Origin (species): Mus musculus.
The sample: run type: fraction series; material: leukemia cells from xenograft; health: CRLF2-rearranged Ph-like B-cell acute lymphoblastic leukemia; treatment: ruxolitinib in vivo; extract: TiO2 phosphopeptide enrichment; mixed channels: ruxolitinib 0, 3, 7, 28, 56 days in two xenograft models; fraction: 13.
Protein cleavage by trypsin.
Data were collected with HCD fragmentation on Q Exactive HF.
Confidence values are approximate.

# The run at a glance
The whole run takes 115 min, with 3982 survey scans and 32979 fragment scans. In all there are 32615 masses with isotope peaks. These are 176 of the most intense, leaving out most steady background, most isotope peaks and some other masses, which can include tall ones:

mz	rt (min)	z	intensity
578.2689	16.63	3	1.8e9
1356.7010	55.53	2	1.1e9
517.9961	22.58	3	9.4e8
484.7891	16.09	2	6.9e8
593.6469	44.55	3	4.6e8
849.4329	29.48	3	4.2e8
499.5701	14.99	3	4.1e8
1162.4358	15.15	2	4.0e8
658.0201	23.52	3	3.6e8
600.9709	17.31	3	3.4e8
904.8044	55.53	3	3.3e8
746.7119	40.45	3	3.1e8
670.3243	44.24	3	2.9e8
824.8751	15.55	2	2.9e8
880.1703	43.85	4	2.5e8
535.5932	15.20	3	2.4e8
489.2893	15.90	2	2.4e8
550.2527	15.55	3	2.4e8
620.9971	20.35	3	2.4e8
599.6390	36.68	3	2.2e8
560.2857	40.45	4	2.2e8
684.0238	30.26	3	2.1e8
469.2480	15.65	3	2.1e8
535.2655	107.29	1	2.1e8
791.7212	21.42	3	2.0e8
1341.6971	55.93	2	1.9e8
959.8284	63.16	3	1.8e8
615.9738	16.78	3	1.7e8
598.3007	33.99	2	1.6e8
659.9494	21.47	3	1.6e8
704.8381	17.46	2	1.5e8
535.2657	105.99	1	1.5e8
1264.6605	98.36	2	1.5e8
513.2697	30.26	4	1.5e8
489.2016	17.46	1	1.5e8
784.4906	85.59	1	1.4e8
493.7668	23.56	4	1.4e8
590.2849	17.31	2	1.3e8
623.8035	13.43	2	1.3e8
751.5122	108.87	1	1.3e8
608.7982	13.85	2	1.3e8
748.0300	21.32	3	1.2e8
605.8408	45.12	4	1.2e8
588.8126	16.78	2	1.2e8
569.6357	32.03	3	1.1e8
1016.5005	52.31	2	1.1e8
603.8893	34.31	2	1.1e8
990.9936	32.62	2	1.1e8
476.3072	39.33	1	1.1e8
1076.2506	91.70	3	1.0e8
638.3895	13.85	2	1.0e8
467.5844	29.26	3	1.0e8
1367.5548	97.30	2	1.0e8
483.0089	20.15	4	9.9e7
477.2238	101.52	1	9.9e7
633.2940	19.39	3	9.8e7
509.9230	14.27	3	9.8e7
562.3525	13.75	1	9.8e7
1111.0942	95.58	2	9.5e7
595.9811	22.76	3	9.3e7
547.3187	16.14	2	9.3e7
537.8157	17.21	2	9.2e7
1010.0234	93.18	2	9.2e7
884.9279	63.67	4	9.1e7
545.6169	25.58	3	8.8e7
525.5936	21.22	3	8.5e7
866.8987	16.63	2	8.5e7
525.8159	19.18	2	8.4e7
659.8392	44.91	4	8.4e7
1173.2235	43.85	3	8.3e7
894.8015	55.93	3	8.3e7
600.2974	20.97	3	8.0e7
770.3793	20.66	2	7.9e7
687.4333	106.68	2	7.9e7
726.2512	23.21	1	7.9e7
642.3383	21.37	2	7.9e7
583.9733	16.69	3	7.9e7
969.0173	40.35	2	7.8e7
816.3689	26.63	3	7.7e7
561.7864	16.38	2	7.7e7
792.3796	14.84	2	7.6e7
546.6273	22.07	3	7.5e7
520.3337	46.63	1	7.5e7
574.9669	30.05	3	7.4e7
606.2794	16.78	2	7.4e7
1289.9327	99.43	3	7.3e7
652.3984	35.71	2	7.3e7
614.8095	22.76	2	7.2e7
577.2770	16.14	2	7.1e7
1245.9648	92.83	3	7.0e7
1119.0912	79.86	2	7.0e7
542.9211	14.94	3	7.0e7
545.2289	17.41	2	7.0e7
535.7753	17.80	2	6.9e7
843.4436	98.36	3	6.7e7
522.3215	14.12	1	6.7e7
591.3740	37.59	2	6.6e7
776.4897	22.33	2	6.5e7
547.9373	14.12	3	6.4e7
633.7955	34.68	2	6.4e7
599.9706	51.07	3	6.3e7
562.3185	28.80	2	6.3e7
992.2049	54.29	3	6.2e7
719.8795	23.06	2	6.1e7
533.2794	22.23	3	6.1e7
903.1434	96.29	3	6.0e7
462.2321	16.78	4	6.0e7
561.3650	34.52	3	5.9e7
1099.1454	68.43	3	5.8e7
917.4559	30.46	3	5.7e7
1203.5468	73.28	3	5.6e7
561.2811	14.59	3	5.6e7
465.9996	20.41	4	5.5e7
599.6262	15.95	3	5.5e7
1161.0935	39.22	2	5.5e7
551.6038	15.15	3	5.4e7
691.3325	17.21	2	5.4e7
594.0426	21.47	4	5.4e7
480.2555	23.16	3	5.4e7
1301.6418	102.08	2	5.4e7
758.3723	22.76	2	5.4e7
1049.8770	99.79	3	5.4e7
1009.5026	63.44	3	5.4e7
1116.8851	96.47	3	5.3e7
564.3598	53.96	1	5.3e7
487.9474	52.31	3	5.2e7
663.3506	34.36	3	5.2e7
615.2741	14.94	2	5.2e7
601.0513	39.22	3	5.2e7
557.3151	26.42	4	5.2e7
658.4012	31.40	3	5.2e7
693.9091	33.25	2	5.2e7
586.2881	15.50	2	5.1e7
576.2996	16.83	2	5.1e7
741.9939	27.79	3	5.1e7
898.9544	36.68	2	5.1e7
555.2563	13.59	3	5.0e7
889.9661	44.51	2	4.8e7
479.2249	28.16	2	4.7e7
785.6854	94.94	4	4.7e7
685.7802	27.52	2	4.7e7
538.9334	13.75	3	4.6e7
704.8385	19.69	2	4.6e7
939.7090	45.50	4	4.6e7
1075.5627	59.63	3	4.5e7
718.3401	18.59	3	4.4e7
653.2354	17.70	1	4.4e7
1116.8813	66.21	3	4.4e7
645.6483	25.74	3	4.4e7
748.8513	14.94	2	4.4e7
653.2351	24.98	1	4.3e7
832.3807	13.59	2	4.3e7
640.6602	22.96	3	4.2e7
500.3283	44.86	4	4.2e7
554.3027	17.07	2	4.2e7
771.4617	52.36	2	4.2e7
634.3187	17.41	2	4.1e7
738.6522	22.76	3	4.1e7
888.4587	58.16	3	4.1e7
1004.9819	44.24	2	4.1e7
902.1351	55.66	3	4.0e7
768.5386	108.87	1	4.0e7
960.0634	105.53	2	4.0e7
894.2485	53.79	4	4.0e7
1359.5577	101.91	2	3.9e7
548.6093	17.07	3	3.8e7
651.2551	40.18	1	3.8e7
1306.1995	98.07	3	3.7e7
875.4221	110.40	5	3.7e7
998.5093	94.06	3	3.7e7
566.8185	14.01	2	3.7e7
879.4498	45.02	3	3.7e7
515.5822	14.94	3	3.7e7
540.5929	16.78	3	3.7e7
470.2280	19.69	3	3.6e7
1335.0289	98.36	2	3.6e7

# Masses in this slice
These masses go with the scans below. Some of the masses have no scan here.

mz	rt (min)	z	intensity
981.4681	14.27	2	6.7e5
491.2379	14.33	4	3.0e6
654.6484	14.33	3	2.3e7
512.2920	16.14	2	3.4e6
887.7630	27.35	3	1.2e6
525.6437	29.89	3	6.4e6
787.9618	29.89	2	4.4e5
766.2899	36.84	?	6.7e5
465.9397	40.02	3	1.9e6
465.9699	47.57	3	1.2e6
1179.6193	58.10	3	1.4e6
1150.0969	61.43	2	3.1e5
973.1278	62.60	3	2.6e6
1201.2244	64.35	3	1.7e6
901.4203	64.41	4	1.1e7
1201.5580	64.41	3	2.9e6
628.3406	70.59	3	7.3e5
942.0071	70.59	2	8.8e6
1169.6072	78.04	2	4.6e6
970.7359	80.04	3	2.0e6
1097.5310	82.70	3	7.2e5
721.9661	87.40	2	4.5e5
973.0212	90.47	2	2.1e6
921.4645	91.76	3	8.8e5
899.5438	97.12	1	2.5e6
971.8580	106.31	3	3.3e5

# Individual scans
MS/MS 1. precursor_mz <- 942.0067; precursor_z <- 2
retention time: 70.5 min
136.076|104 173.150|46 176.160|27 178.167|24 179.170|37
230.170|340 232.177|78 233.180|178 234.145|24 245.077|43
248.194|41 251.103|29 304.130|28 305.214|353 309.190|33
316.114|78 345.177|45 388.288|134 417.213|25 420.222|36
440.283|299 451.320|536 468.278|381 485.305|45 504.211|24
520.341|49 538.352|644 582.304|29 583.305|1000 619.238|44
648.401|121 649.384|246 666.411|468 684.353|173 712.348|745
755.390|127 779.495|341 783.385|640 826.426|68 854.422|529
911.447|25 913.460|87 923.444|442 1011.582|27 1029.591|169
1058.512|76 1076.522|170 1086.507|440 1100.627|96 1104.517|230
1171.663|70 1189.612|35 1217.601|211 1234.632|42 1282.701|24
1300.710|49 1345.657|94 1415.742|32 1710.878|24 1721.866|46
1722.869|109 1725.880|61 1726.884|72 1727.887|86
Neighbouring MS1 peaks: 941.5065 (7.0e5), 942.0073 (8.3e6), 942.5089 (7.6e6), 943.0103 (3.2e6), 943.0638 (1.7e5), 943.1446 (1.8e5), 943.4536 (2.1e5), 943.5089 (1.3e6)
Matches:
- [+304.2071]-YDEAASYIQSK[+304.2071]: very high
What each peak is: 451.320 = y1; 538.352 = y2; 666.411 = y3; 779.495 = y4; 1029.591 = y6; 1100.627 = y7; 1171.663 = y8; 1300.710 = y9; 1415.742 = y10; 468.278 = b1; 583.305 = b2; 712.348 = b3; 783.385 = b4; 854.422 = b5; 1104.517 = b7; 1217.601 = b8; 1345.657 = b9; 520.341 = y2-18; 648.401 = y3-18; 649.384 = y3-17; 1011.582 = y6-18; 1282.701 = y9-18; 923.444 = b6-18; 1086.507 = b7-18; 440.283 = a1; 684.353 = a3; 755.390 = a4; 826.426 = a5; 1076.522 = a7; 1189.612 = a8; 245.077 = int. DE; 251.103 = int. SY; 316.114 = int. DEA; 136.076 = Imm-Y; 305.214 = tag ion

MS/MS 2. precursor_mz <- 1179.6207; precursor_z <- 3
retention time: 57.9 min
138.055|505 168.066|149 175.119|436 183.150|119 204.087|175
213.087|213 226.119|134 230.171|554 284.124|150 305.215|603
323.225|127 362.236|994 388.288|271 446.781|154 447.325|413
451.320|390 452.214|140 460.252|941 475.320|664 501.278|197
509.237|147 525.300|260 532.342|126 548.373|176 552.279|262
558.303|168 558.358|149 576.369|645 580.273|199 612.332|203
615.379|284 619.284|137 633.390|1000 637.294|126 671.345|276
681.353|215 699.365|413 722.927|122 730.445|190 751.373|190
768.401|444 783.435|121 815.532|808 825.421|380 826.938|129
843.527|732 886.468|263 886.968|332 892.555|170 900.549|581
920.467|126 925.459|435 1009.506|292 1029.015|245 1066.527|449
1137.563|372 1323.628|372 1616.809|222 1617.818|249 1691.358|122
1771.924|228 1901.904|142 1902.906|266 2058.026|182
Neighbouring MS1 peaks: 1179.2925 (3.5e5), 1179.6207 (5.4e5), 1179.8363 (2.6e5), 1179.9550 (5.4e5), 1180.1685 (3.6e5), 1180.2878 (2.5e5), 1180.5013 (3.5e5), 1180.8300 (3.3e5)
Matches:
- [+304.2071]-GLTGPIGPP[+15.9949]GPAGANGEK[+304.2071]GEVGPP[+15.9949]GPSGSTGAR: very low
What each peak is: 175.119 = y1; 362.236 = b1; 475.320 = b2; 576.369 = b3; 633.390 = b4; 730.445 = b5; 843.527 = b6; 900.549 = b7; 1137.563 = y13-18; 1323.628 = y15-18; 1029.015 = y19-17(2+); 558.358 = b3-18; 615.379 = b4-18; 447.325 = a2; 548.373 = a3; 815.532 = a6; 226.119 = int. GPA; 452.214 = int. PP[+15.9949]GPS; 509.237 = int. PP[+15.9949]GPSG; 305.215 = tag ion

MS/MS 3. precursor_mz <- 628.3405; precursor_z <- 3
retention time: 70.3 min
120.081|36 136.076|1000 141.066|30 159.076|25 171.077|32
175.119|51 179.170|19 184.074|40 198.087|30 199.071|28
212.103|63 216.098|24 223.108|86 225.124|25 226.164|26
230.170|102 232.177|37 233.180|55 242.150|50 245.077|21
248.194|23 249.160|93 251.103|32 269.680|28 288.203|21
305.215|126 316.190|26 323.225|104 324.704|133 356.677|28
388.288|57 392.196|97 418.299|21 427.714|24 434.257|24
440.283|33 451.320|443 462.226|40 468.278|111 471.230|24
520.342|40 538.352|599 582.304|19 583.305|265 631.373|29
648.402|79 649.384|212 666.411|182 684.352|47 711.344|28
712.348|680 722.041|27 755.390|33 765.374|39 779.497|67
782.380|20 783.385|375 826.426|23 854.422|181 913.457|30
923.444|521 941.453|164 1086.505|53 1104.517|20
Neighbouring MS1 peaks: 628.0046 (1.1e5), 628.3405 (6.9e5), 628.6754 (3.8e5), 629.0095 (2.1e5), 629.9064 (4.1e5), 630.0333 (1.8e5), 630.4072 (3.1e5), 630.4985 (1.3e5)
Same neutral mass as scan 1, in a different charge state and at about the same time. Recurring here: scan 1's b3, b4, b5, b7, y1, y2, y3 and y4.
Matches:
- [+304.2071]-YDEAASYIQSK[+304.2071]: very high
What each peak is: 451.320 = y1; 226.164 = y1(2+); 538.352 = y2; 269.680 = y2(2+); 666.411 = y3; 779.497 = y4; 468.278 = b1; 583.305 = b2; 712.348 = b3; 783.385 = b4; 854.422 = b5; 941.453 = b6; 1104.517 = b7; 520.342 = y2-18; 648.402 = y3-18; 649.384 = y3-17; 324.704 = y3-18(2+); 765.374 = b4-18; 923.444 = b6-18; 1086.505 = b7-18; 440.283 = a1; 684.352 = a3; 755.390 = a4; 826.426 = a5; 913.457 = a6; 141.066 = int. AS-18; 159.076 = int. AS; 198.087 = int. QS-18; 216.098 = int. QS; 223.108 = int. SY-28; 242.150 = int. IQ; 245.077 = int. DE; 251.103 = int. SY; 136.076 = Imm-Y; 305.215 = tag ion

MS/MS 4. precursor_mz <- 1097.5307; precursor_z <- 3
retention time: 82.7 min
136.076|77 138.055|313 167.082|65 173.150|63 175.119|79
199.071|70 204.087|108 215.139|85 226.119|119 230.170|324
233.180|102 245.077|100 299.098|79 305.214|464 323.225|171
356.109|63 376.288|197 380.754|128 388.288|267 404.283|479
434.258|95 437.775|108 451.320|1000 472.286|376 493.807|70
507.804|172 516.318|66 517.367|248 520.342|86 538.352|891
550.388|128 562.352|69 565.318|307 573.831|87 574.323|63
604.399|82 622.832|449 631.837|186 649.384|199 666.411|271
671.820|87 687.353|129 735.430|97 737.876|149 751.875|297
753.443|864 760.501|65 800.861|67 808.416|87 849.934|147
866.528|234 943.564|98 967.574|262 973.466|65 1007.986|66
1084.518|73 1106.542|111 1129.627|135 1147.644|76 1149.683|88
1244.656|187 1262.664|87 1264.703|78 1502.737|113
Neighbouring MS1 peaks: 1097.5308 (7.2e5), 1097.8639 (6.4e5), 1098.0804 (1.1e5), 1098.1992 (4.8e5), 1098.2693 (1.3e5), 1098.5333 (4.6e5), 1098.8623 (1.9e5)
Matches:
- [+304.2071]-VLSRNS[+79.9663]ADDEELTNDS[+79.9663]LTLSQSK[+304.2071]: high
What each peak is: 451.320 = y1; 538.352 = y2; 666.411 = y3; 753.443 = y4; 866.528 = y5; 967.574 = y6; 404.283 = b1; 517.367 = b2; 604.399 = b3; 760.501 = b4; 380.754 = b4(2+); 437.775 = b5(2+); 671.820 = b9(2+); 800.861 = b11(2+); 520.342 = y2-18; 649.384 = y3-17; 735.430 = y4-18; 1149.683 = y8-98; 1264.703 = y9-98; 943.564 = b6-98; 472.286 = b6-98(2+); 507.804 = b7-98(2+); 1129.627 = b8-98; 565.318 = b8-98(2+); 1244.656 = b9-98; 622.832 = b9-98(2+); 687.353 = b10-98(2+); 1502.737 = b11-98; 751.875 = b11-98(2+); 808.416 = b12-98(2+); 973.466 = b15-98(2+); 376.288 = a1; 215.139 = int. LT; 245.077 = int. DE; 305.214 = tag ion

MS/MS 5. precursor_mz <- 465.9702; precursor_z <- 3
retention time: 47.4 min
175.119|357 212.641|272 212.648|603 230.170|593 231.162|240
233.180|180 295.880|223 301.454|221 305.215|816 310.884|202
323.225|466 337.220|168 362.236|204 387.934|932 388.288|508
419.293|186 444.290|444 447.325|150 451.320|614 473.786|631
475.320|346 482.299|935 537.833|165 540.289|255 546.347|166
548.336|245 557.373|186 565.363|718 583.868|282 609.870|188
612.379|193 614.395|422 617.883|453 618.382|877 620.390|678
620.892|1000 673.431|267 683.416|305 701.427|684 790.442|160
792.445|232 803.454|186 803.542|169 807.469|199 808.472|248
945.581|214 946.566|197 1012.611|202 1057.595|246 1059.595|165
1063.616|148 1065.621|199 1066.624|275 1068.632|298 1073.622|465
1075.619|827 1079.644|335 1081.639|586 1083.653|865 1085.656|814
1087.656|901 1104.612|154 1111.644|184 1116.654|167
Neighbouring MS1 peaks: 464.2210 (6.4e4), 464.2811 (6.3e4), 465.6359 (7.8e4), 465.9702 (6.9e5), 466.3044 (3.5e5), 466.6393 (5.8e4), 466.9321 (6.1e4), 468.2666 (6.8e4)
Matches:
- [+304.2071]-RLGSLNK[+304.2071]: high
What each peak is: 451.320 = y1; 565.363 = y2; 231.162 = b1(2+); 945.581 = b6; 548.336 = y2-17; 557.373 = b2-17; 614.395 = b3-17; 701.427 = b4-17; 305.215 = tag ion

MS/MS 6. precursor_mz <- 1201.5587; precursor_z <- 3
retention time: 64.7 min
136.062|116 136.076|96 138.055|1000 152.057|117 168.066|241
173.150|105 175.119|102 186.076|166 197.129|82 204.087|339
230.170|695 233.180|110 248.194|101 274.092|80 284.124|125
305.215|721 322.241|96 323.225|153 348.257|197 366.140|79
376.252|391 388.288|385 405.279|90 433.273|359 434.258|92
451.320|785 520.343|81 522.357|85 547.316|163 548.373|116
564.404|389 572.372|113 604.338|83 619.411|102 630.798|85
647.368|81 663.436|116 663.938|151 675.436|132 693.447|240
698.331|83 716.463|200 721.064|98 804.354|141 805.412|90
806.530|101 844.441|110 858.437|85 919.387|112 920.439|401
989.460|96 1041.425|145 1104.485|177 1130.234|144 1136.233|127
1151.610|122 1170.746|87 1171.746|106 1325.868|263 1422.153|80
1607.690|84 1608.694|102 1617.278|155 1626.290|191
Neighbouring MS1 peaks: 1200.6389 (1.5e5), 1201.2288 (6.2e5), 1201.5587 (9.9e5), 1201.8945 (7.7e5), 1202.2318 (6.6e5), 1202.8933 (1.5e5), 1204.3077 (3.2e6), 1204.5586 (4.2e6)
Matches:
- [+304.2071]-QNGSNDS[+79.9663]DRYS[+79.9663]DNDEDSK[+304.2071]IELK[+304.2071] with an M+1 precursor: high
- [+304.2071]-QNGSNDS[+79.9663]DRY[+79.9663]SDNDEDSK[+304.2071]IELK[+304.2071] with an M+1 precursor: very low
What each peak is for the first candidate: 451.320 = y1; 564.404 = y2; 693.447 = y3; 806.530 = y4; 1325.868 = y6; 663.436 = y6(2+); 433.273 = b1; 547.316 = b2; 604.338 = b3; 805.412 = b5; 920.439 = b6; 675.436 = y3-18; 1151.610 = y14-98(2+); 989.460 = b7-98; 1104.485 = b8-98; 630.798 = b9-98(2+); 405.279 = a1; 136.076 = Imm-Y; 305.215 = tag ion; 663.938 = y6(2+) M+1

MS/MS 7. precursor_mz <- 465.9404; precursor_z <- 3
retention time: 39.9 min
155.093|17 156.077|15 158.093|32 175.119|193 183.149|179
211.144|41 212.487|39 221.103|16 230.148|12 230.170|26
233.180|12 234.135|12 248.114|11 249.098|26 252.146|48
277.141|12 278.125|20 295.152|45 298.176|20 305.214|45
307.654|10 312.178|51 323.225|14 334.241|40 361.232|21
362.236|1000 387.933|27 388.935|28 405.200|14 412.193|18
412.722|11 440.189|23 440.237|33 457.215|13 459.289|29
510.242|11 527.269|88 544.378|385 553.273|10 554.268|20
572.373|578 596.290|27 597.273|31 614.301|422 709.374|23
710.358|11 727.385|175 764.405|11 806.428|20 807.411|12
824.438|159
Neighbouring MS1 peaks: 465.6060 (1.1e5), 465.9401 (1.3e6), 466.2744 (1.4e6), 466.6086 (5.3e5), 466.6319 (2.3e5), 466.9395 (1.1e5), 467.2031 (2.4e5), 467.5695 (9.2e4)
Matches:
- [+304.2071]-GPLPLSSQHR: very high
What each peak is: 175.119 = y1; 312.178 = y2; 440.237 = y3; 527.269 = y4; 614.301 = y5; 307.654 = y5(2+); 727.385 = y6; 824.438 = y7; 412.722 = y7(2+); 362.236 = b1; 459.289 = b2; 572.373 = b3; 158.093 = y1-17; 295.152 = y2-17; 510.242 = y4-17; 596.290 = y5-18; 597.273 = y5-17; 709.374 = y6-18; 710.358 = y6-17; 806.428 = y7-18; 807.411 = y7-17; 334.241 = a1; 544.378 = a3; 183.149 = int. PL-28; 211.144 = int. PL; 298.176 = int. PLS; 440.189 = int. SSQH; 305.214 = tag ion

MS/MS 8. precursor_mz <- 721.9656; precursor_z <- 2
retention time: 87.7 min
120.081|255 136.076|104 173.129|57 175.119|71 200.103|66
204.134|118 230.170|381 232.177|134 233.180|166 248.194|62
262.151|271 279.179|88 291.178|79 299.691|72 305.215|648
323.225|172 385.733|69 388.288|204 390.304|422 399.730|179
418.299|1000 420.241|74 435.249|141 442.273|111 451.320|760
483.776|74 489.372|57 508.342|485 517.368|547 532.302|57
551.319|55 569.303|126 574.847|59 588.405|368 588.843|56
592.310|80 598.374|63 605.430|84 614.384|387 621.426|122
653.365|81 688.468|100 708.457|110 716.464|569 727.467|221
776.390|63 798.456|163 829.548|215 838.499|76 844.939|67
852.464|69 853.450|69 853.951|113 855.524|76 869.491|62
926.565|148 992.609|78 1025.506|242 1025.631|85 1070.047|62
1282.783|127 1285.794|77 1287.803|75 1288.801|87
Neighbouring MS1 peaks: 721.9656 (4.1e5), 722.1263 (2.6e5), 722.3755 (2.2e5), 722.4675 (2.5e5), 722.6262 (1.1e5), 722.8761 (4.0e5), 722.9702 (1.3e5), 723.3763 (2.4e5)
Matches:
- [+304.2071]-LVAQLYK[+304.2071]: very high
What each peak is: 451.320 = y1; 614.384 = y2; 727.467 = y3; 855.524 = y4; 926.565 = y5; 1025.631 = y6; 418.299 = b1; 517.368 = b2; 588.405 = b3; 716.464 = b4; 829.548 = b5; 992.609 = b6; 838.499 = y4-17; 390.304 = a1; 489.372 = a2; 688.468 = a4; 200.103 = int. AQ; 136.076 = Imm-Y; 305.215 = tag ion

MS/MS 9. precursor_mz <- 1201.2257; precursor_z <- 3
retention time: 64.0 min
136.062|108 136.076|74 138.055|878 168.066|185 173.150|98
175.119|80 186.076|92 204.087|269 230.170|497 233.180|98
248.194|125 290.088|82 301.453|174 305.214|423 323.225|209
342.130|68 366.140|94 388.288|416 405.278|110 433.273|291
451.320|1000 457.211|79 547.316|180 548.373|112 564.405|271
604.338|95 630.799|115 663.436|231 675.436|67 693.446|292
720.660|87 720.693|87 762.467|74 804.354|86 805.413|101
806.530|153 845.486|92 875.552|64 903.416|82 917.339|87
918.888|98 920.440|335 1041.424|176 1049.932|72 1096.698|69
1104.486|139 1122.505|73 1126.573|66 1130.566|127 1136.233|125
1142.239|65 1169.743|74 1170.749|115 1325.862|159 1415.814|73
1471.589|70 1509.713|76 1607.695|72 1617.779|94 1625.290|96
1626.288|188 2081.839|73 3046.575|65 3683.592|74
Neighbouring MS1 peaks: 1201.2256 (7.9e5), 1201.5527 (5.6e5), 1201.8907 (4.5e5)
Matches:
- [+304.2071]-QNGSNDS[+79.9663]DRYS[+79.9663]DNDEDSK[+304.2071]IELK[+304.2071]: low
- [+304.2071]-QNGSNDS[+79.9663]DRY[+79.9663]SDNDEDSK[+304.2071]IELK[+304.2071]: very low
- [+304.2071]-QNGSNDSDRY[+79.9663]S[+79.9663]DNDEDSK[+304.2071]IELK[+304.2071]: very low
What each peak is for the first candidate: 451.320 = y1; 564.405 = y2; 693.446 = y3; 806.530 = y4; 1325.862 = y6; 663.436 = y6(2+); 433.273 = b1; 547.316 = b2; 604.338 = b3; 805.413 = b5; 920.440 = b6; 675.436 = y3-18; 903.416 = b6-17; 1104.486 = b8-98; 630.799 = b9-98(2+); 405.278 = a1; 762.467 = int. SK[+304.2071]IE; 136.076 = Imm-Y; 305.214 = tag ion

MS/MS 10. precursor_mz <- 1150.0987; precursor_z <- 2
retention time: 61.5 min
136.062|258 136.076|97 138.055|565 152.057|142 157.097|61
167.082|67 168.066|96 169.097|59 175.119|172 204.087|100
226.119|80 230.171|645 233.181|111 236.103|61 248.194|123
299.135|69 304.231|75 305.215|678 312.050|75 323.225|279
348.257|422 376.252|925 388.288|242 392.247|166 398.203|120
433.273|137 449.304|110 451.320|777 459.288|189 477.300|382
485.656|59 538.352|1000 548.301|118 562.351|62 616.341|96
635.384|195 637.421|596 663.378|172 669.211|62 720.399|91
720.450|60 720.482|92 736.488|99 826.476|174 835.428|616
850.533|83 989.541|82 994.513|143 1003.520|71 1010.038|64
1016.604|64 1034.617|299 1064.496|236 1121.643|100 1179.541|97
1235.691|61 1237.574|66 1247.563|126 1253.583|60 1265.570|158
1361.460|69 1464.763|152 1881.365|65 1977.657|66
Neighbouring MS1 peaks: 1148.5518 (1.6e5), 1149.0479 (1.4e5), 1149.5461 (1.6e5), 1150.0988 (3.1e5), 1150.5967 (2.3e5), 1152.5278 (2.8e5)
Matches:
- [+304.2071]-ATWGDGGDNSPSNVVSK[+304.2071]: very high
What each peak is: 451.320 = y1; 538.352 = y2; 637.421 = y3; 736.488 = y4; 850.533 = y5; 1034.617 = y7; 1121.643 = y8; 1235.691 = y9; 1464.763 = y12; 376.252 = b1; 477.300 = b2; 663.378 = b3; 720.399 = b4; 835.428 = b5; 1064.496 = b8; 1265.570 = b10; 1016.604 = y7-18; 459.288 = b2-18; 1247.563 = b10-18; 348.257 = a1; 449.304 = a2; 635.384 = a3; 1237.574 = a10; 299.135 = int. NSP; 398.203 = int. PSNV; 305.215 = tag ion

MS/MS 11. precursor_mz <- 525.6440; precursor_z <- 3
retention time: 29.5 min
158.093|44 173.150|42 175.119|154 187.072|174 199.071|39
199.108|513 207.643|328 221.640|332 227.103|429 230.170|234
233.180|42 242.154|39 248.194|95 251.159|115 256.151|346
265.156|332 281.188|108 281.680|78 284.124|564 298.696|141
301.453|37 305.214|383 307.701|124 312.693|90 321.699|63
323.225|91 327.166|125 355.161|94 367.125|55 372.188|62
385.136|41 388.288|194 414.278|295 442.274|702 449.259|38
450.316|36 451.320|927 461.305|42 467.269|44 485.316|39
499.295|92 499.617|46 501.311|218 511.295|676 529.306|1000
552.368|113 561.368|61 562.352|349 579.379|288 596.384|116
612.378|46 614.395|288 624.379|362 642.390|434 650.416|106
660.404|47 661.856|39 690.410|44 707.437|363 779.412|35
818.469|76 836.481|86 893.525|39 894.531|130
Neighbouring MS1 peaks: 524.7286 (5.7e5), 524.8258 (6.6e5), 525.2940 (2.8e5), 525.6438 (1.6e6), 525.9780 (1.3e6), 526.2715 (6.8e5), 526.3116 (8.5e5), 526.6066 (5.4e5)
Matches:
- [+304.2071]-HSLPEGAQK[+304.2071]: very high
What each peak is: 451.320 = y1; 579.379 = y2; 650.416 = y3; 707.437 = y4; 836.481 = y5; 467.269 = y6(2+); 442.274 = b1; 221.640 = b1(2+); 529.306 = b2; 265.156 = b2(2+); 642.390 = b3; 321.699 = b3(2+); 561.368 = y2-18; 562.352 = y2-17; 281.680 = y2-17(2+); 690.410 = y4-17; 818.469 = y5-18; 511.295 = b2-18; 256.151 = b2-18(2+); 624.379 = b3-18; 312.693 = b3-18(2+); 414.278 = a1; 501.311 = a2; 614.395 = a3; 187.072 = int. EG; 199.108 = int. PE-28; 227.103 = int. PE; 284.124 = int. PEG; 355.161 = int. PEGA; 305.214 = tag ion

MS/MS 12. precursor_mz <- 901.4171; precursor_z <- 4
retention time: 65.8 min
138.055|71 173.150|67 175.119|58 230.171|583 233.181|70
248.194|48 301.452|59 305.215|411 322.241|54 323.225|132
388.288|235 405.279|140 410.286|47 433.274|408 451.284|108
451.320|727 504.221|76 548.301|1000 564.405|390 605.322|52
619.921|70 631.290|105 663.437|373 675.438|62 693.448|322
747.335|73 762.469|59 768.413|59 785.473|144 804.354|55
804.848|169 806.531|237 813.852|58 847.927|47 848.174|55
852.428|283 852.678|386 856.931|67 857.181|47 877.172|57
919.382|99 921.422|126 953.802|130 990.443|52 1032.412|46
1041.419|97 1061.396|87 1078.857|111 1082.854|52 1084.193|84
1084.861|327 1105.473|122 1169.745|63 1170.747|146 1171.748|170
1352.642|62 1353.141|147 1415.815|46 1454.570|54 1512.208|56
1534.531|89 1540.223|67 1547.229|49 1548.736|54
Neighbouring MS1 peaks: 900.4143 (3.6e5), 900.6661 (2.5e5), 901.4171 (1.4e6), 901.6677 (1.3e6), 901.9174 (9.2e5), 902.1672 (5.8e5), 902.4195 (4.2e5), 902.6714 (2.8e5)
Matches:
- [+304.2071]-QN[+0.9840]GSNDS[+79.9663]DRYSDNDEDS[+79.9663]K[+304.2071]IELK[+304.2071]: high
What each peak is: 451.320 = y1; 564.405 = y2; 693.448 = y3; 806.531 = y4; 619.921 = y5(2+); 433.274 = b1; 548.301 = b2; 605.322 = b3; 921.422 = b6; 675.438 = y3-18; 990.443 = b7-98; 1105.473 = b8-98; 631.290 = b9-98(2+); 813.852 = b12-98(2+); 405.279 = a1; 305.215 = tag ion

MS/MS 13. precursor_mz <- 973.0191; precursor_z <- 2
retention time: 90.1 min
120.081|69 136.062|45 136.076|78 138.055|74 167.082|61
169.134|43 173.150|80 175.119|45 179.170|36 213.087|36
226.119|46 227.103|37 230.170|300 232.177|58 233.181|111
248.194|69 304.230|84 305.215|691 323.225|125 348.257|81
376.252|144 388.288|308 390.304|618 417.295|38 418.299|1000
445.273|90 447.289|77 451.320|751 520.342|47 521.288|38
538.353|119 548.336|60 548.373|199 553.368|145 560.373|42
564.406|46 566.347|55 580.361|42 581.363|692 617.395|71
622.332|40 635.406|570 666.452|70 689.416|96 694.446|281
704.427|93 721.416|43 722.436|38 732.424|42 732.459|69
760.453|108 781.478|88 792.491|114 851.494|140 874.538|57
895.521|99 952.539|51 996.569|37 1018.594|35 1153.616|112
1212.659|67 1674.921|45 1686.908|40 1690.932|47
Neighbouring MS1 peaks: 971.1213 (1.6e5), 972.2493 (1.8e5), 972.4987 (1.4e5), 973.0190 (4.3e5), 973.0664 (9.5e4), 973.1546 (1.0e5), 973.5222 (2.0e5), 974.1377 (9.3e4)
Matches:
- [+304.2071]-IYISNTFS[+79.9663]PSK[+304.2071]: very high
What each peak is: 451.320 = y1; 538.353 = y2; 635.406 = y3; 418.299 = b1; 581.363 = b2; 694.446 = b3; 781.478 = b4; 895.521 = b5; 996.569 = b6; 520.342 = y2-18; 617.395 = y3-18; 704.427 = y4-98; 851.494 = y5-98; 952.539 = y6-98; 1153.616 = y8-98; 1212.659 = b8-98; 390.304 = a1; 553.368 = a2; 666.452 = a3; 120.081 = Imm-F; 136.076 = Imm-Y; 305.215 = tag ion

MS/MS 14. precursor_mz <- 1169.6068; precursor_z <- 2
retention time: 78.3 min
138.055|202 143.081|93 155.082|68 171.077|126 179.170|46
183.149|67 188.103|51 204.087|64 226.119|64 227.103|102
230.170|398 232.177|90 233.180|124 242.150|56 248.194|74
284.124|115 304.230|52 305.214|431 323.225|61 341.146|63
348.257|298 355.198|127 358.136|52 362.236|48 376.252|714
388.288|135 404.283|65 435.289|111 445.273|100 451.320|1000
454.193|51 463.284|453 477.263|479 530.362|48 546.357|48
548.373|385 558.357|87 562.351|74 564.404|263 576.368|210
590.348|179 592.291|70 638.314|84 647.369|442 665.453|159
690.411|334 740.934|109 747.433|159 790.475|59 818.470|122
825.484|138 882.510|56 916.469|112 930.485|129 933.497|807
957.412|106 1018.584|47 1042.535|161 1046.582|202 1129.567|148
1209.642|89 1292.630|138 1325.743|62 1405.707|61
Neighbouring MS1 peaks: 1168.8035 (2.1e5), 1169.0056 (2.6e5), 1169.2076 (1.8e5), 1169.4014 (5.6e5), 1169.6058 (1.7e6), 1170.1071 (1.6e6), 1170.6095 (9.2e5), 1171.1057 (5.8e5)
Matches:
- [+304.2071]-ASLNGADIYSGC[+57.0215]C[+57.0215]TLK[+304.2071]: very high
What each peak is: 451.320 = y1; 564.404 = y2; 665.453 = y3; 825.484 = y4; 1042.535 = y6; 1129.567 = y7; 1292.630 = y8; 1405.707 = y9; 376.252 = b1; 463.284 = b2; 576.368 = b3; 690.411 = b4; 747.433 = b5; 818.470 = b6; 933.497 = b7; 1046.582 = b8; 1209.642 = b9; 445.273 = b2-18; 558.357 = b3-18; 916.469 = b7-17; 348.257 = a1; 435.289 = a2; 548.373 = a3; 790.475 = a6; 1018.584 = a8; 358.136 = int. NGAD; 305.214 = tag ion

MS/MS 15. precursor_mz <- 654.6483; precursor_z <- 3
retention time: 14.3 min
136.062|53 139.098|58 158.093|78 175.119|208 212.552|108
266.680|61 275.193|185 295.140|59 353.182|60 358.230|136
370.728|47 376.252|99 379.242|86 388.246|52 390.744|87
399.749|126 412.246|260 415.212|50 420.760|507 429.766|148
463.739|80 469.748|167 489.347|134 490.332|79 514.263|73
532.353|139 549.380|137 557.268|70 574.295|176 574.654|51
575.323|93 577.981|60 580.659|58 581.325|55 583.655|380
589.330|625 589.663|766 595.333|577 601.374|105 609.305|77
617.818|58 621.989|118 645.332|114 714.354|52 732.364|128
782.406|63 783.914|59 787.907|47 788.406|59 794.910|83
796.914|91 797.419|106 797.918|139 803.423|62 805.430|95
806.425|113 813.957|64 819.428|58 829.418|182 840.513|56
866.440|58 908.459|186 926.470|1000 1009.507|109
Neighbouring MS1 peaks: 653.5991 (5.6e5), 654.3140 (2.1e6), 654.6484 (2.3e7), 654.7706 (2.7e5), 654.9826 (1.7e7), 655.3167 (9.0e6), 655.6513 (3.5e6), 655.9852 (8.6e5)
Matches:
- [+304.2071]-ARS[+79.9663]RT[+79.9663]PPSAPSQSR: very high
What each peak is: 175.119 = y1; 574.295 = y5; 645.332 = y6; 732.364 = y7; 829.418 = y8; 415.212 = y8(2+); 926.470 = y9; 463.739 = y9(2+); 376.252 = b1; 532.353 = b2; 266.680 = b2(2+); 158.093 = y1-17; 557.268 = y5-17; 714.354 = y7-18; 908.459 = y9-18; 1009.507 = y10-98; 601.374 = b3-98; 379.242 = b4-98(2+); 469.748 = b5-98(2+); 621.989 = precursor-98(3+); 353.182 = int. PPSA

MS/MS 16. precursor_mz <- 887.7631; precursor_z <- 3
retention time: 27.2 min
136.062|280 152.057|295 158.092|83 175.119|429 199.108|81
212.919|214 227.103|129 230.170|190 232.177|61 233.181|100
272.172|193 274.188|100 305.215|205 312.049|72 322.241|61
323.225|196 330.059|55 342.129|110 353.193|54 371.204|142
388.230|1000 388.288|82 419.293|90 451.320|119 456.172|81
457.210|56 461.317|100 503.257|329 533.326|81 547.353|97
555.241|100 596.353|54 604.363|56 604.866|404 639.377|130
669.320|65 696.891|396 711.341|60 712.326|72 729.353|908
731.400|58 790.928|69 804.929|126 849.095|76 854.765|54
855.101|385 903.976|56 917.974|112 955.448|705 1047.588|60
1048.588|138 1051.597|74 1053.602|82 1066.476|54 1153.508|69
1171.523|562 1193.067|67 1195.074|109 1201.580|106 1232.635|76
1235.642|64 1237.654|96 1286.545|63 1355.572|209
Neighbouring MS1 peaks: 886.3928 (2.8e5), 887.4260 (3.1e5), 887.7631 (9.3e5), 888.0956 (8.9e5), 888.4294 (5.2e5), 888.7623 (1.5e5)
Matches:
- [+304.2071]-RK[+304.2071]AEDS[+79.9663]DSEPEPEDNVR: very high
What each peak is: 175.119 = y1; 274.188 = y2; 388.230 = y3; 503.257 = y4; 729.353 = y6; 955.448 = y8; 1171.523 = y10; 1286.545 = y11; 461.317 = b1; 547.353 = b4(2+); 604.866 = b5(2+); 158.092 = y1-17; 371.204 = y3-17; 711.341 = y6-18; 712.326 = y6-17; 1066.476 = y9-18; 1153.508 = y10-18; 1355.572 = y12-98; 596.353 = b5-17(2+); 639.377 = b6-98(2+); 696.891 = b7-98(2+); 804.929 = b9-98(2+); 917.974 = b11-98(2+); 855.101 = precursor-98(3+); 199.108 = int. EP-28; 227.103 = int. EP; 342.129 = int. PED; 456.172 = int. PEDN; 555.241 = int. PEDNV; 305.215 = tag ion

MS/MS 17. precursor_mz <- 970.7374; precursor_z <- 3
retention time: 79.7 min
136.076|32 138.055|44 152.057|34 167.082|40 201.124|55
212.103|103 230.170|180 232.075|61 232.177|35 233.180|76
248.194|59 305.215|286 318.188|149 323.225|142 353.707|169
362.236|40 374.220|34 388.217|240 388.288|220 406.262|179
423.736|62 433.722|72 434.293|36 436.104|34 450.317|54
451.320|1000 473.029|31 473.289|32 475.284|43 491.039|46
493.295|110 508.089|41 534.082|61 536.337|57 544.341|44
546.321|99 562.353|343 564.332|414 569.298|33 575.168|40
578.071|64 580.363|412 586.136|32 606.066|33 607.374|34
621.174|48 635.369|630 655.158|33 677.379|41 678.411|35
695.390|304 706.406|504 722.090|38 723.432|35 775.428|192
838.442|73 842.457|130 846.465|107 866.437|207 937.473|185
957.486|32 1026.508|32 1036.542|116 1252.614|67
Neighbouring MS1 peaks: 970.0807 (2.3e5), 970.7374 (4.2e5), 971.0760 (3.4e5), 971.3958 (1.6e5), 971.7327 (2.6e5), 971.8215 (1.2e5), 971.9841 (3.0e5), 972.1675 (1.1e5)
Matches: unassigned

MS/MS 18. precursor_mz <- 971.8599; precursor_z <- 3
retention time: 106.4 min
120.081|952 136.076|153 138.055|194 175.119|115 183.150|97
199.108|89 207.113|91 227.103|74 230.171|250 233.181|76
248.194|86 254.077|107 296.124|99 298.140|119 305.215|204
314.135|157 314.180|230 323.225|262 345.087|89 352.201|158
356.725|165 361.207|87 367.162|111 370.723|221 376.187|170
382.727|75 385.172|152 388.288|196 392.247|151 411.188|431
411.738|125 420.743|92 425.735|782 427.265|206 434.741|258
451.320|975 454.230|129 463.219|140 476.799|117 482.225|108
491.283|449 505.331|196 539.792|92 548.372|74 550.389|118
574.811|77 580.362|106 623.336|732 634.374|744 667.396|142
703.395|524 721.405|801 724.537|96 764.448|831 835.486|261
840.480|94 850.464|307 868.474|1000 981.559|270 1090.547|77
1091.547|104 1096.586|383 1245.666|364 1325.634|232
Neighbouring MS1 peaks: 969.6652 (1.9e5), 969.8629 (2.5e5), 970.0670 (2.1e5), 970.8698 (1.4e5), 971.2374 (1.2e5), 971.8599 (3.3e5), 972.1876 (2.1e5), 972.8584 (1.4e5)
Matches:
- [+304.2071]-SLESFLDC[+57.0215]SLVLPPTDAPSEK[+304.2071]: high
What each peak is: 451.320 = y1; 580.362 = y2; 667.396 = y3; 764.448 = y4; 382.727 = y4(2+); 835.486 = y5; 574.811 = y8(2+); 1245.666 = y9; 623.336 = y9(2+); 392.247 = b1; 505.331 = b2; 634.374 = b3; 721.405 = b4; 868.474 = b5; 981.559 = b6; 1096.586 = b7; 703.395 = b4-18; 850.464 = b5-18; 1325.634 = b9-18; 840.480 = a5; 199.108 = int. PT; 296.124 = int. PTD-18; 314.135 = int. PTD; 376.187 = int. FLD; 385.172 = int. PTDA; 411.188 = int. PPTD; 463.219 = int. SFLD; 482.225 = int. PPTDA; 120.081 = Imm-F; 305.215 = tag ion

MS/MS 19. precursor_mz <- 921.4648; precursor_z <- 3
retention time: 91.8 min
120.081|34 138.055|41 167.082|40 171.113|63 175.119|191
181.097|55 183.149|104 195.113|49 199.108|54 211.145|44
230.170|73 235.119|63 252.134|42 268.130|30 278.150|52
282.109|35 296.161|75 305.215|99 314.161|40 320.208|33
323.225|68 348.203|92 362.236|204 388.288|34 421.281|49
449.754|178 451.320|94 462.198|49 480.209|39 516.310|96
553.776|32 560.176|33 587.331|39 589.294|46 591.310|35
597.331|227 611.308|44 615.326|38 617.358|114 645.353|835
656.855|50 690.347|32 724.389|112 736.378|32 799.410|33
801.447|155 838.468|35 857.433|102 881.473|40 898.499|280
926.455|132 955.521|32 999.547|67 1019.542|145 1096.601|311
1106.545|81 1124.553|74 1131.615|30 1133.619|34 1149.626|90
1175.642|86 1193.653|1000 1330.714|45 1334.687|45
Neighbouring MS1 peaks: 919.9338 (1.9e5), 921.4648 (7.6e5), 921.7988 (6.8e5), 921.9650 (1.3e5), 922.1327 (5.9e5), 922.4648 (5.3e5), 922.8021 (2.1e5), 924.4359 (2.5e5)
Matches:
- [+304.2071]-GPGEPDS[+79.9663]PTPLHPPTPPILSTDR: moderate
- [+304.2071]-GPGEPDSPT[+79.9663]PLHPPTPPILSTDR: very low
What each peak is for the first candidate: 175.119 = y1; 591.310 = y5; 296.161 = y5(2+); 801.447 = y7; 898.499 = y8; 449.754 = y8(2+); 999.547 = y9; 1096.601 = y10; 1193.653 = y11; 597.331 = y11(2+); 1330.714 = y12; 362.236 = b1; 516.310 = b3; 645.353 = b4; 857.433 = b6; 881.473 = y8-17; 1175.642 = y11-18; 656.855 = y12-18(2+); 724.389 = b5-18; 926.455 = b7-98; 1124.553 = b9-98; 1334.687 = b11-98; 736.378 = b12-98(2+); 617.358 = a4; 171.113 = int. PT-28; 181.097 = int. PT-18; 183.149 = int. PL-28; 195.113 = int. PP; 199.108 = int. PT; 211.145 = int. PL; 235.119 = int. HP; 348.203 = int. PLH; 421.281 = int. PPIL; 305.215 = tag ion

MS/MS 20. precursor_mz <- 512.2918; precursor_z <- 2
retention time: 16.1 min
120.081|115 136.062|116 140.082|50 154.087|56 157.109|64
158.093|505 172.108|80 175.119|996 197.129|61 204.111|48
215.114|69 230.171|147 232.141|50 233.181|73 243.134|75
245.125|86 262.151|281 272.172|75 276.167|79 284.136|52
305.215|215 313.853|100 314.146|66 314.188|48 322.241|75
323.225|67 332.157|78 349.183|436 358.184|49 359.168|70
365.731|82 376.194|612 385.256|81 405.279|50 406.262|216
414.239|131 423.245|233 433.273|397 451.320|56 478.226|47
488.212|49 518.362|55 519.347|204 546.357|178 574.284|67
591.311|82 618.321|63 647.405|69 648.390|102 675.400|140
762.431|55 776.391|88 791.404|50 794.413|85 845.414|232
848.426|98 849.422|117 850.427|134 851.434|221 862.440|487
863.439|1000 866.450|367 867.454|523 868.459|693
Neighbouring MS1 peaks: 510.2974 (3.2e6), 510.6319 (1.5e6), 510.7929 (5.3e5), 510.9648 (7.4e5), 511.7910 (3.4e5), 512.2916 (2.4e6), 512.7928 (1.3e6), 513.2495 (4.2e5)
Matches:
- [+304.2071]-TIEGSGR: high
What each peak is: 175.119 = y1; 232.141 = y2; 376.194 = y4; 618.321 = y6; 406.262 = b1; 519.347 = b2; 648.390 = b3; 157.109 = y1-18; 158.093 = y1-17; 215.114 = y2-17; 358.184 = y4-18; 359.168 = y4-17; 488.212 = y5-17; 305.215 = tag ion

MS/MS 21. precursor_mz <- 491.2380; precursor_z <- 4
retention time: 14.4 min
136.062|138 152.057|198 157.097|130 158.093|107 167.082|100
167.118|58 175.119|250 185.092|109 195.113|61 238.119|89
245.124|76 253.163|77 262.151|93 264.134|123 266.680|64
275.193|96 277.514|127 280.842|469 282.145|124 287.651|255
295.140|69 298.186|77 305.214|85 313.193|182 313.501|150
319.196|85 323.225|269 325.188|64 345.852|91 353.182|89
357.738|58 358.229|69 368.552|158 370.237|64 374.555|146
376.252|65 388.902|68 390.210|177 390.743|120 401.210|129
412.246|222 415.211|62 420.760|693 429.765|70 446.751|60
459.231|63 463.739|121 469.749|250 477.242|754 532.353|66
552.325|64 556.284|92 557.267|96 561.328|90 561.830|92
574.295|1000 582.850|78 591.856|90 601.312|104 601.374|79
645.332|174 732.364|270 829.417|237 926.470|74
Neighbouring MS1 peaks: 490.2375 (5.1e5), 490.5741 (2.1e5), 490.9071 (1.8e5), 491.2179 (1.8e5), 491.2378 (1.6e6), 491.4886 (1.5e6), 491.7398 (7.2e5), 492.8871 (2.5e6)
Same neutral mass as scan 15, at another charge and at about the same time. Shared peaks include scan 15's y1, y5, y6, y7, y8, y8(2+), y9 and y9(2+).
Matches:
- [+304.2071]-ARS[+79.9663]RT[+79.9663]PPSAPSQSR: very high
What each peak is: 175.119 = y1; 262.151 = y2; 390.210 = y3; 477.242 = y4; 574.295 = y5; 287.651 = y5(2+); 645.332 = y6; 732.364 = y7; 829.417 = y8; 415.211 = y8(2+); 926.470 = y9; 463.739 = y9(2+); 376.252 = b1; 532.353 = b2; 266.680 = b2(2+); 158.093 = y1-17; 245.124 = y2-17; 459.231 = y4-18; 556.284 = y5-18; 557.267 = y5-17; 601.374 = b3-98; 469.749 = b5-98(2+); 157.097 = int. PS-28; 167.082 = int. PS-18; 167.118 = int. PP-28; 185.092 = int. PS; 195.113 = int. PP; 264.134 = int. PPS-18; 282.145 = int. PPS; 353.182 = int. PPSA; 305.214 = tag ion

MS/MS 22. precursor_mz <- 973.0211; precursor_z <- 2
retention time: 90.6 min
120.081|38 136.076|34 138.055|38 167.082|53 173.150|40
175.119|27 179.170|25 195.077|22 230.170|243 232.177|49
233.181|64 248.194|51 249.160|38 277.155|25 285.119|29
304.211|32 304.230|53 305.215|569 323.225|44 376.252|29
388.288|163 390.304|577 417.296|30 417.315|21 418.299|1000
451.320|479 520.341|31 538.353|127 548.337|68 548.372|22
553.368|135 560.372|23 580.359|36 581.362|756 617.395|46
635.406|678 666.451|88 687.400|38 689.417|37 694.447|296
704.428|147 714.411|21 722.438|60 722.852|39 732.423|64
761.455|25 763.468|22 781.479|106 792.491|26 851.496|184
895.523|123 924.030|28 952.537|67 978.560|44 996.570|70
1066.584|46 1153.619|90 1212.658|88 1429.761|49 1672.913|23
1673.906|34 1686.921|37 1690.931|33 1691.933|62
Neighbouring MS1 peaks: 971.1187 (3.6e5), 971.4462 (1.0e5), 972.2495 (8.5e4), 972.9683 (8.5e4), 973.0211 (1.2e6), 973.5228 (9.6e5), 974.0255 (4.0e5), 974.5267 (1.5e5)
The same precursor as scan 13 and at about the same time. Shared peaks include scan 13's b2, b3, b4, b5, b6, y1, y2 and y3.
Matches:
- [+304.2071]-IYISNTFS[+79.9663]PSK[+304.2071]: very high
What each peak is: 451.320 = y1; 538.353 = y2; 635.406 = y3; 418.299 = b1; 581.362 = b2; 694.447 = b3; 781.479 = b4; 895.523 = b5; 996.570 = b6; 520.341 = y2-18; 617.395 = y3-18; 704.428 = y4-98; 851.496 = y5-98; 952.537 = y6-98; 1066.584 = y7-98; 1153.619 = y8-98; 1429.761 = y10-98; 763.468 = b4-18; 978.560 = b6-18; 1212.658 = b8-98; 390.304 = a1; 553.368 = a2; 666.451 = a3; 924.030 = precursor-98(2+); 249.160 = int. YI-28; 277.155 = int. YI; 120.081 = Imm-F; 136.076 = Imm-Y; 305.215 = tag ion

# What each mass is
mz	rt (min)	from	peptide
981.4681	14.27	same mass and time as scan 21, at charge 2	[+304.2071]-ARS[+79.9663]RT[+79.9663]PPSAPSQSR
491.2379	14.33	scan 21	[+304.2071]-ARS[+79.9663]RT[+79.9663]PPSAPSQSR
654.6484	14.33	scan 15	[+304.2071]-ARS[+79.9663]RT[+79.9663]PPSAPSQSR
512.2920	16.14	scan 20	[+304.2071]-TIEGSGR
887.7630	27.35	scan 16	[+304.2071]-RK[+304.2071]AEDS[+79.9663]DSEPEPEDNVR
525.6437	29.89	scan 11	[+304.2071]-HSLPEGAQK[+304.2071]
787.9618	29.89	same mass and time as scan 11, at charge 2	[+304.2071]-HSLPEGAQK[+304.2071]
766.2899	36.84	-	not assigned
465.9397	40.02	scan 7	[+304.2071]-GPLPLSSQHR
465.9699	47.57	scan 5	[+304.2071]-RLGSLNK[+304.2071]
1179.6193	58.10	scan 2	[+304.2071]-GLTGPIGPP[+15.9949]GPAGANGEK[+304.2071]GEVGPP[+15.9949]GPSGSTGAR (only a guess)
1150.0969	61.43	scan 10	[+304.2071]-ATWGDGGDNSPSNVVSK[+304.2071]
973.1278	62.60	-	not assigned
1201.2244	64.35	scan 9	[+304.2071]-QNGSNDS[+79.9663]DRYS[+79.9663]DNDEDSK[+304.2071]IELK[+304.2071] (site uncertain)
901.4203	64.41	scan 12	[+304.2071]-QN[+0.9840]GSNDS[+79.9663]DRYSDNDEDS[+79.9663]K[+304.2071]IELK[+304.2071]
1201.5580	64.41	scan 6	[+304.2071]-QNGSNDS[+79.9663]DRYS[+79.9663]DNDEDSK[+304.2071]IELK[+304.2071] with an M+1 precursor (site uncertain)
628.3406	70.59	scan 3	[+304.2071]-YDEAASYIQSK[+304.2071]
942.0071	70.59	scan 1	[+304.2071]-YDEAASYIQSK[+304.2071]
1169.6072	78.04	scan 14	[+304.2071]-ASLNGADIYSGC[+57.0215]C[+57.0215]TLK[+304.2071]
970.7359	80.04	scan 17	not assigned
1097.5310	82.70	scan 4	[+304.2071]-VLSRNS[+79.9663]ADDEELTNDS[+79.9663]LTLSQSK[+304.2071]
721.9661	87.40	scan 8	[+304.2071]-LVAQLYK[+304.2071]
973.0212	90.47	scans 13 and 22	[+304.2071]-IYISNTFS[+79.9663]PSK[+304.2071]
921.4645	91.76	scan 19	[+304.2071]-GPGEPDS[+79.9663]PTPLHPPTPPILSTDR (site uncertain)
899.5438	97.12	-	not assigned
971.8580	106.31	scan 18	[+304.2071]-SLESFLDC[+57.0215]SLVLPPTDAPSEK[+304.2071]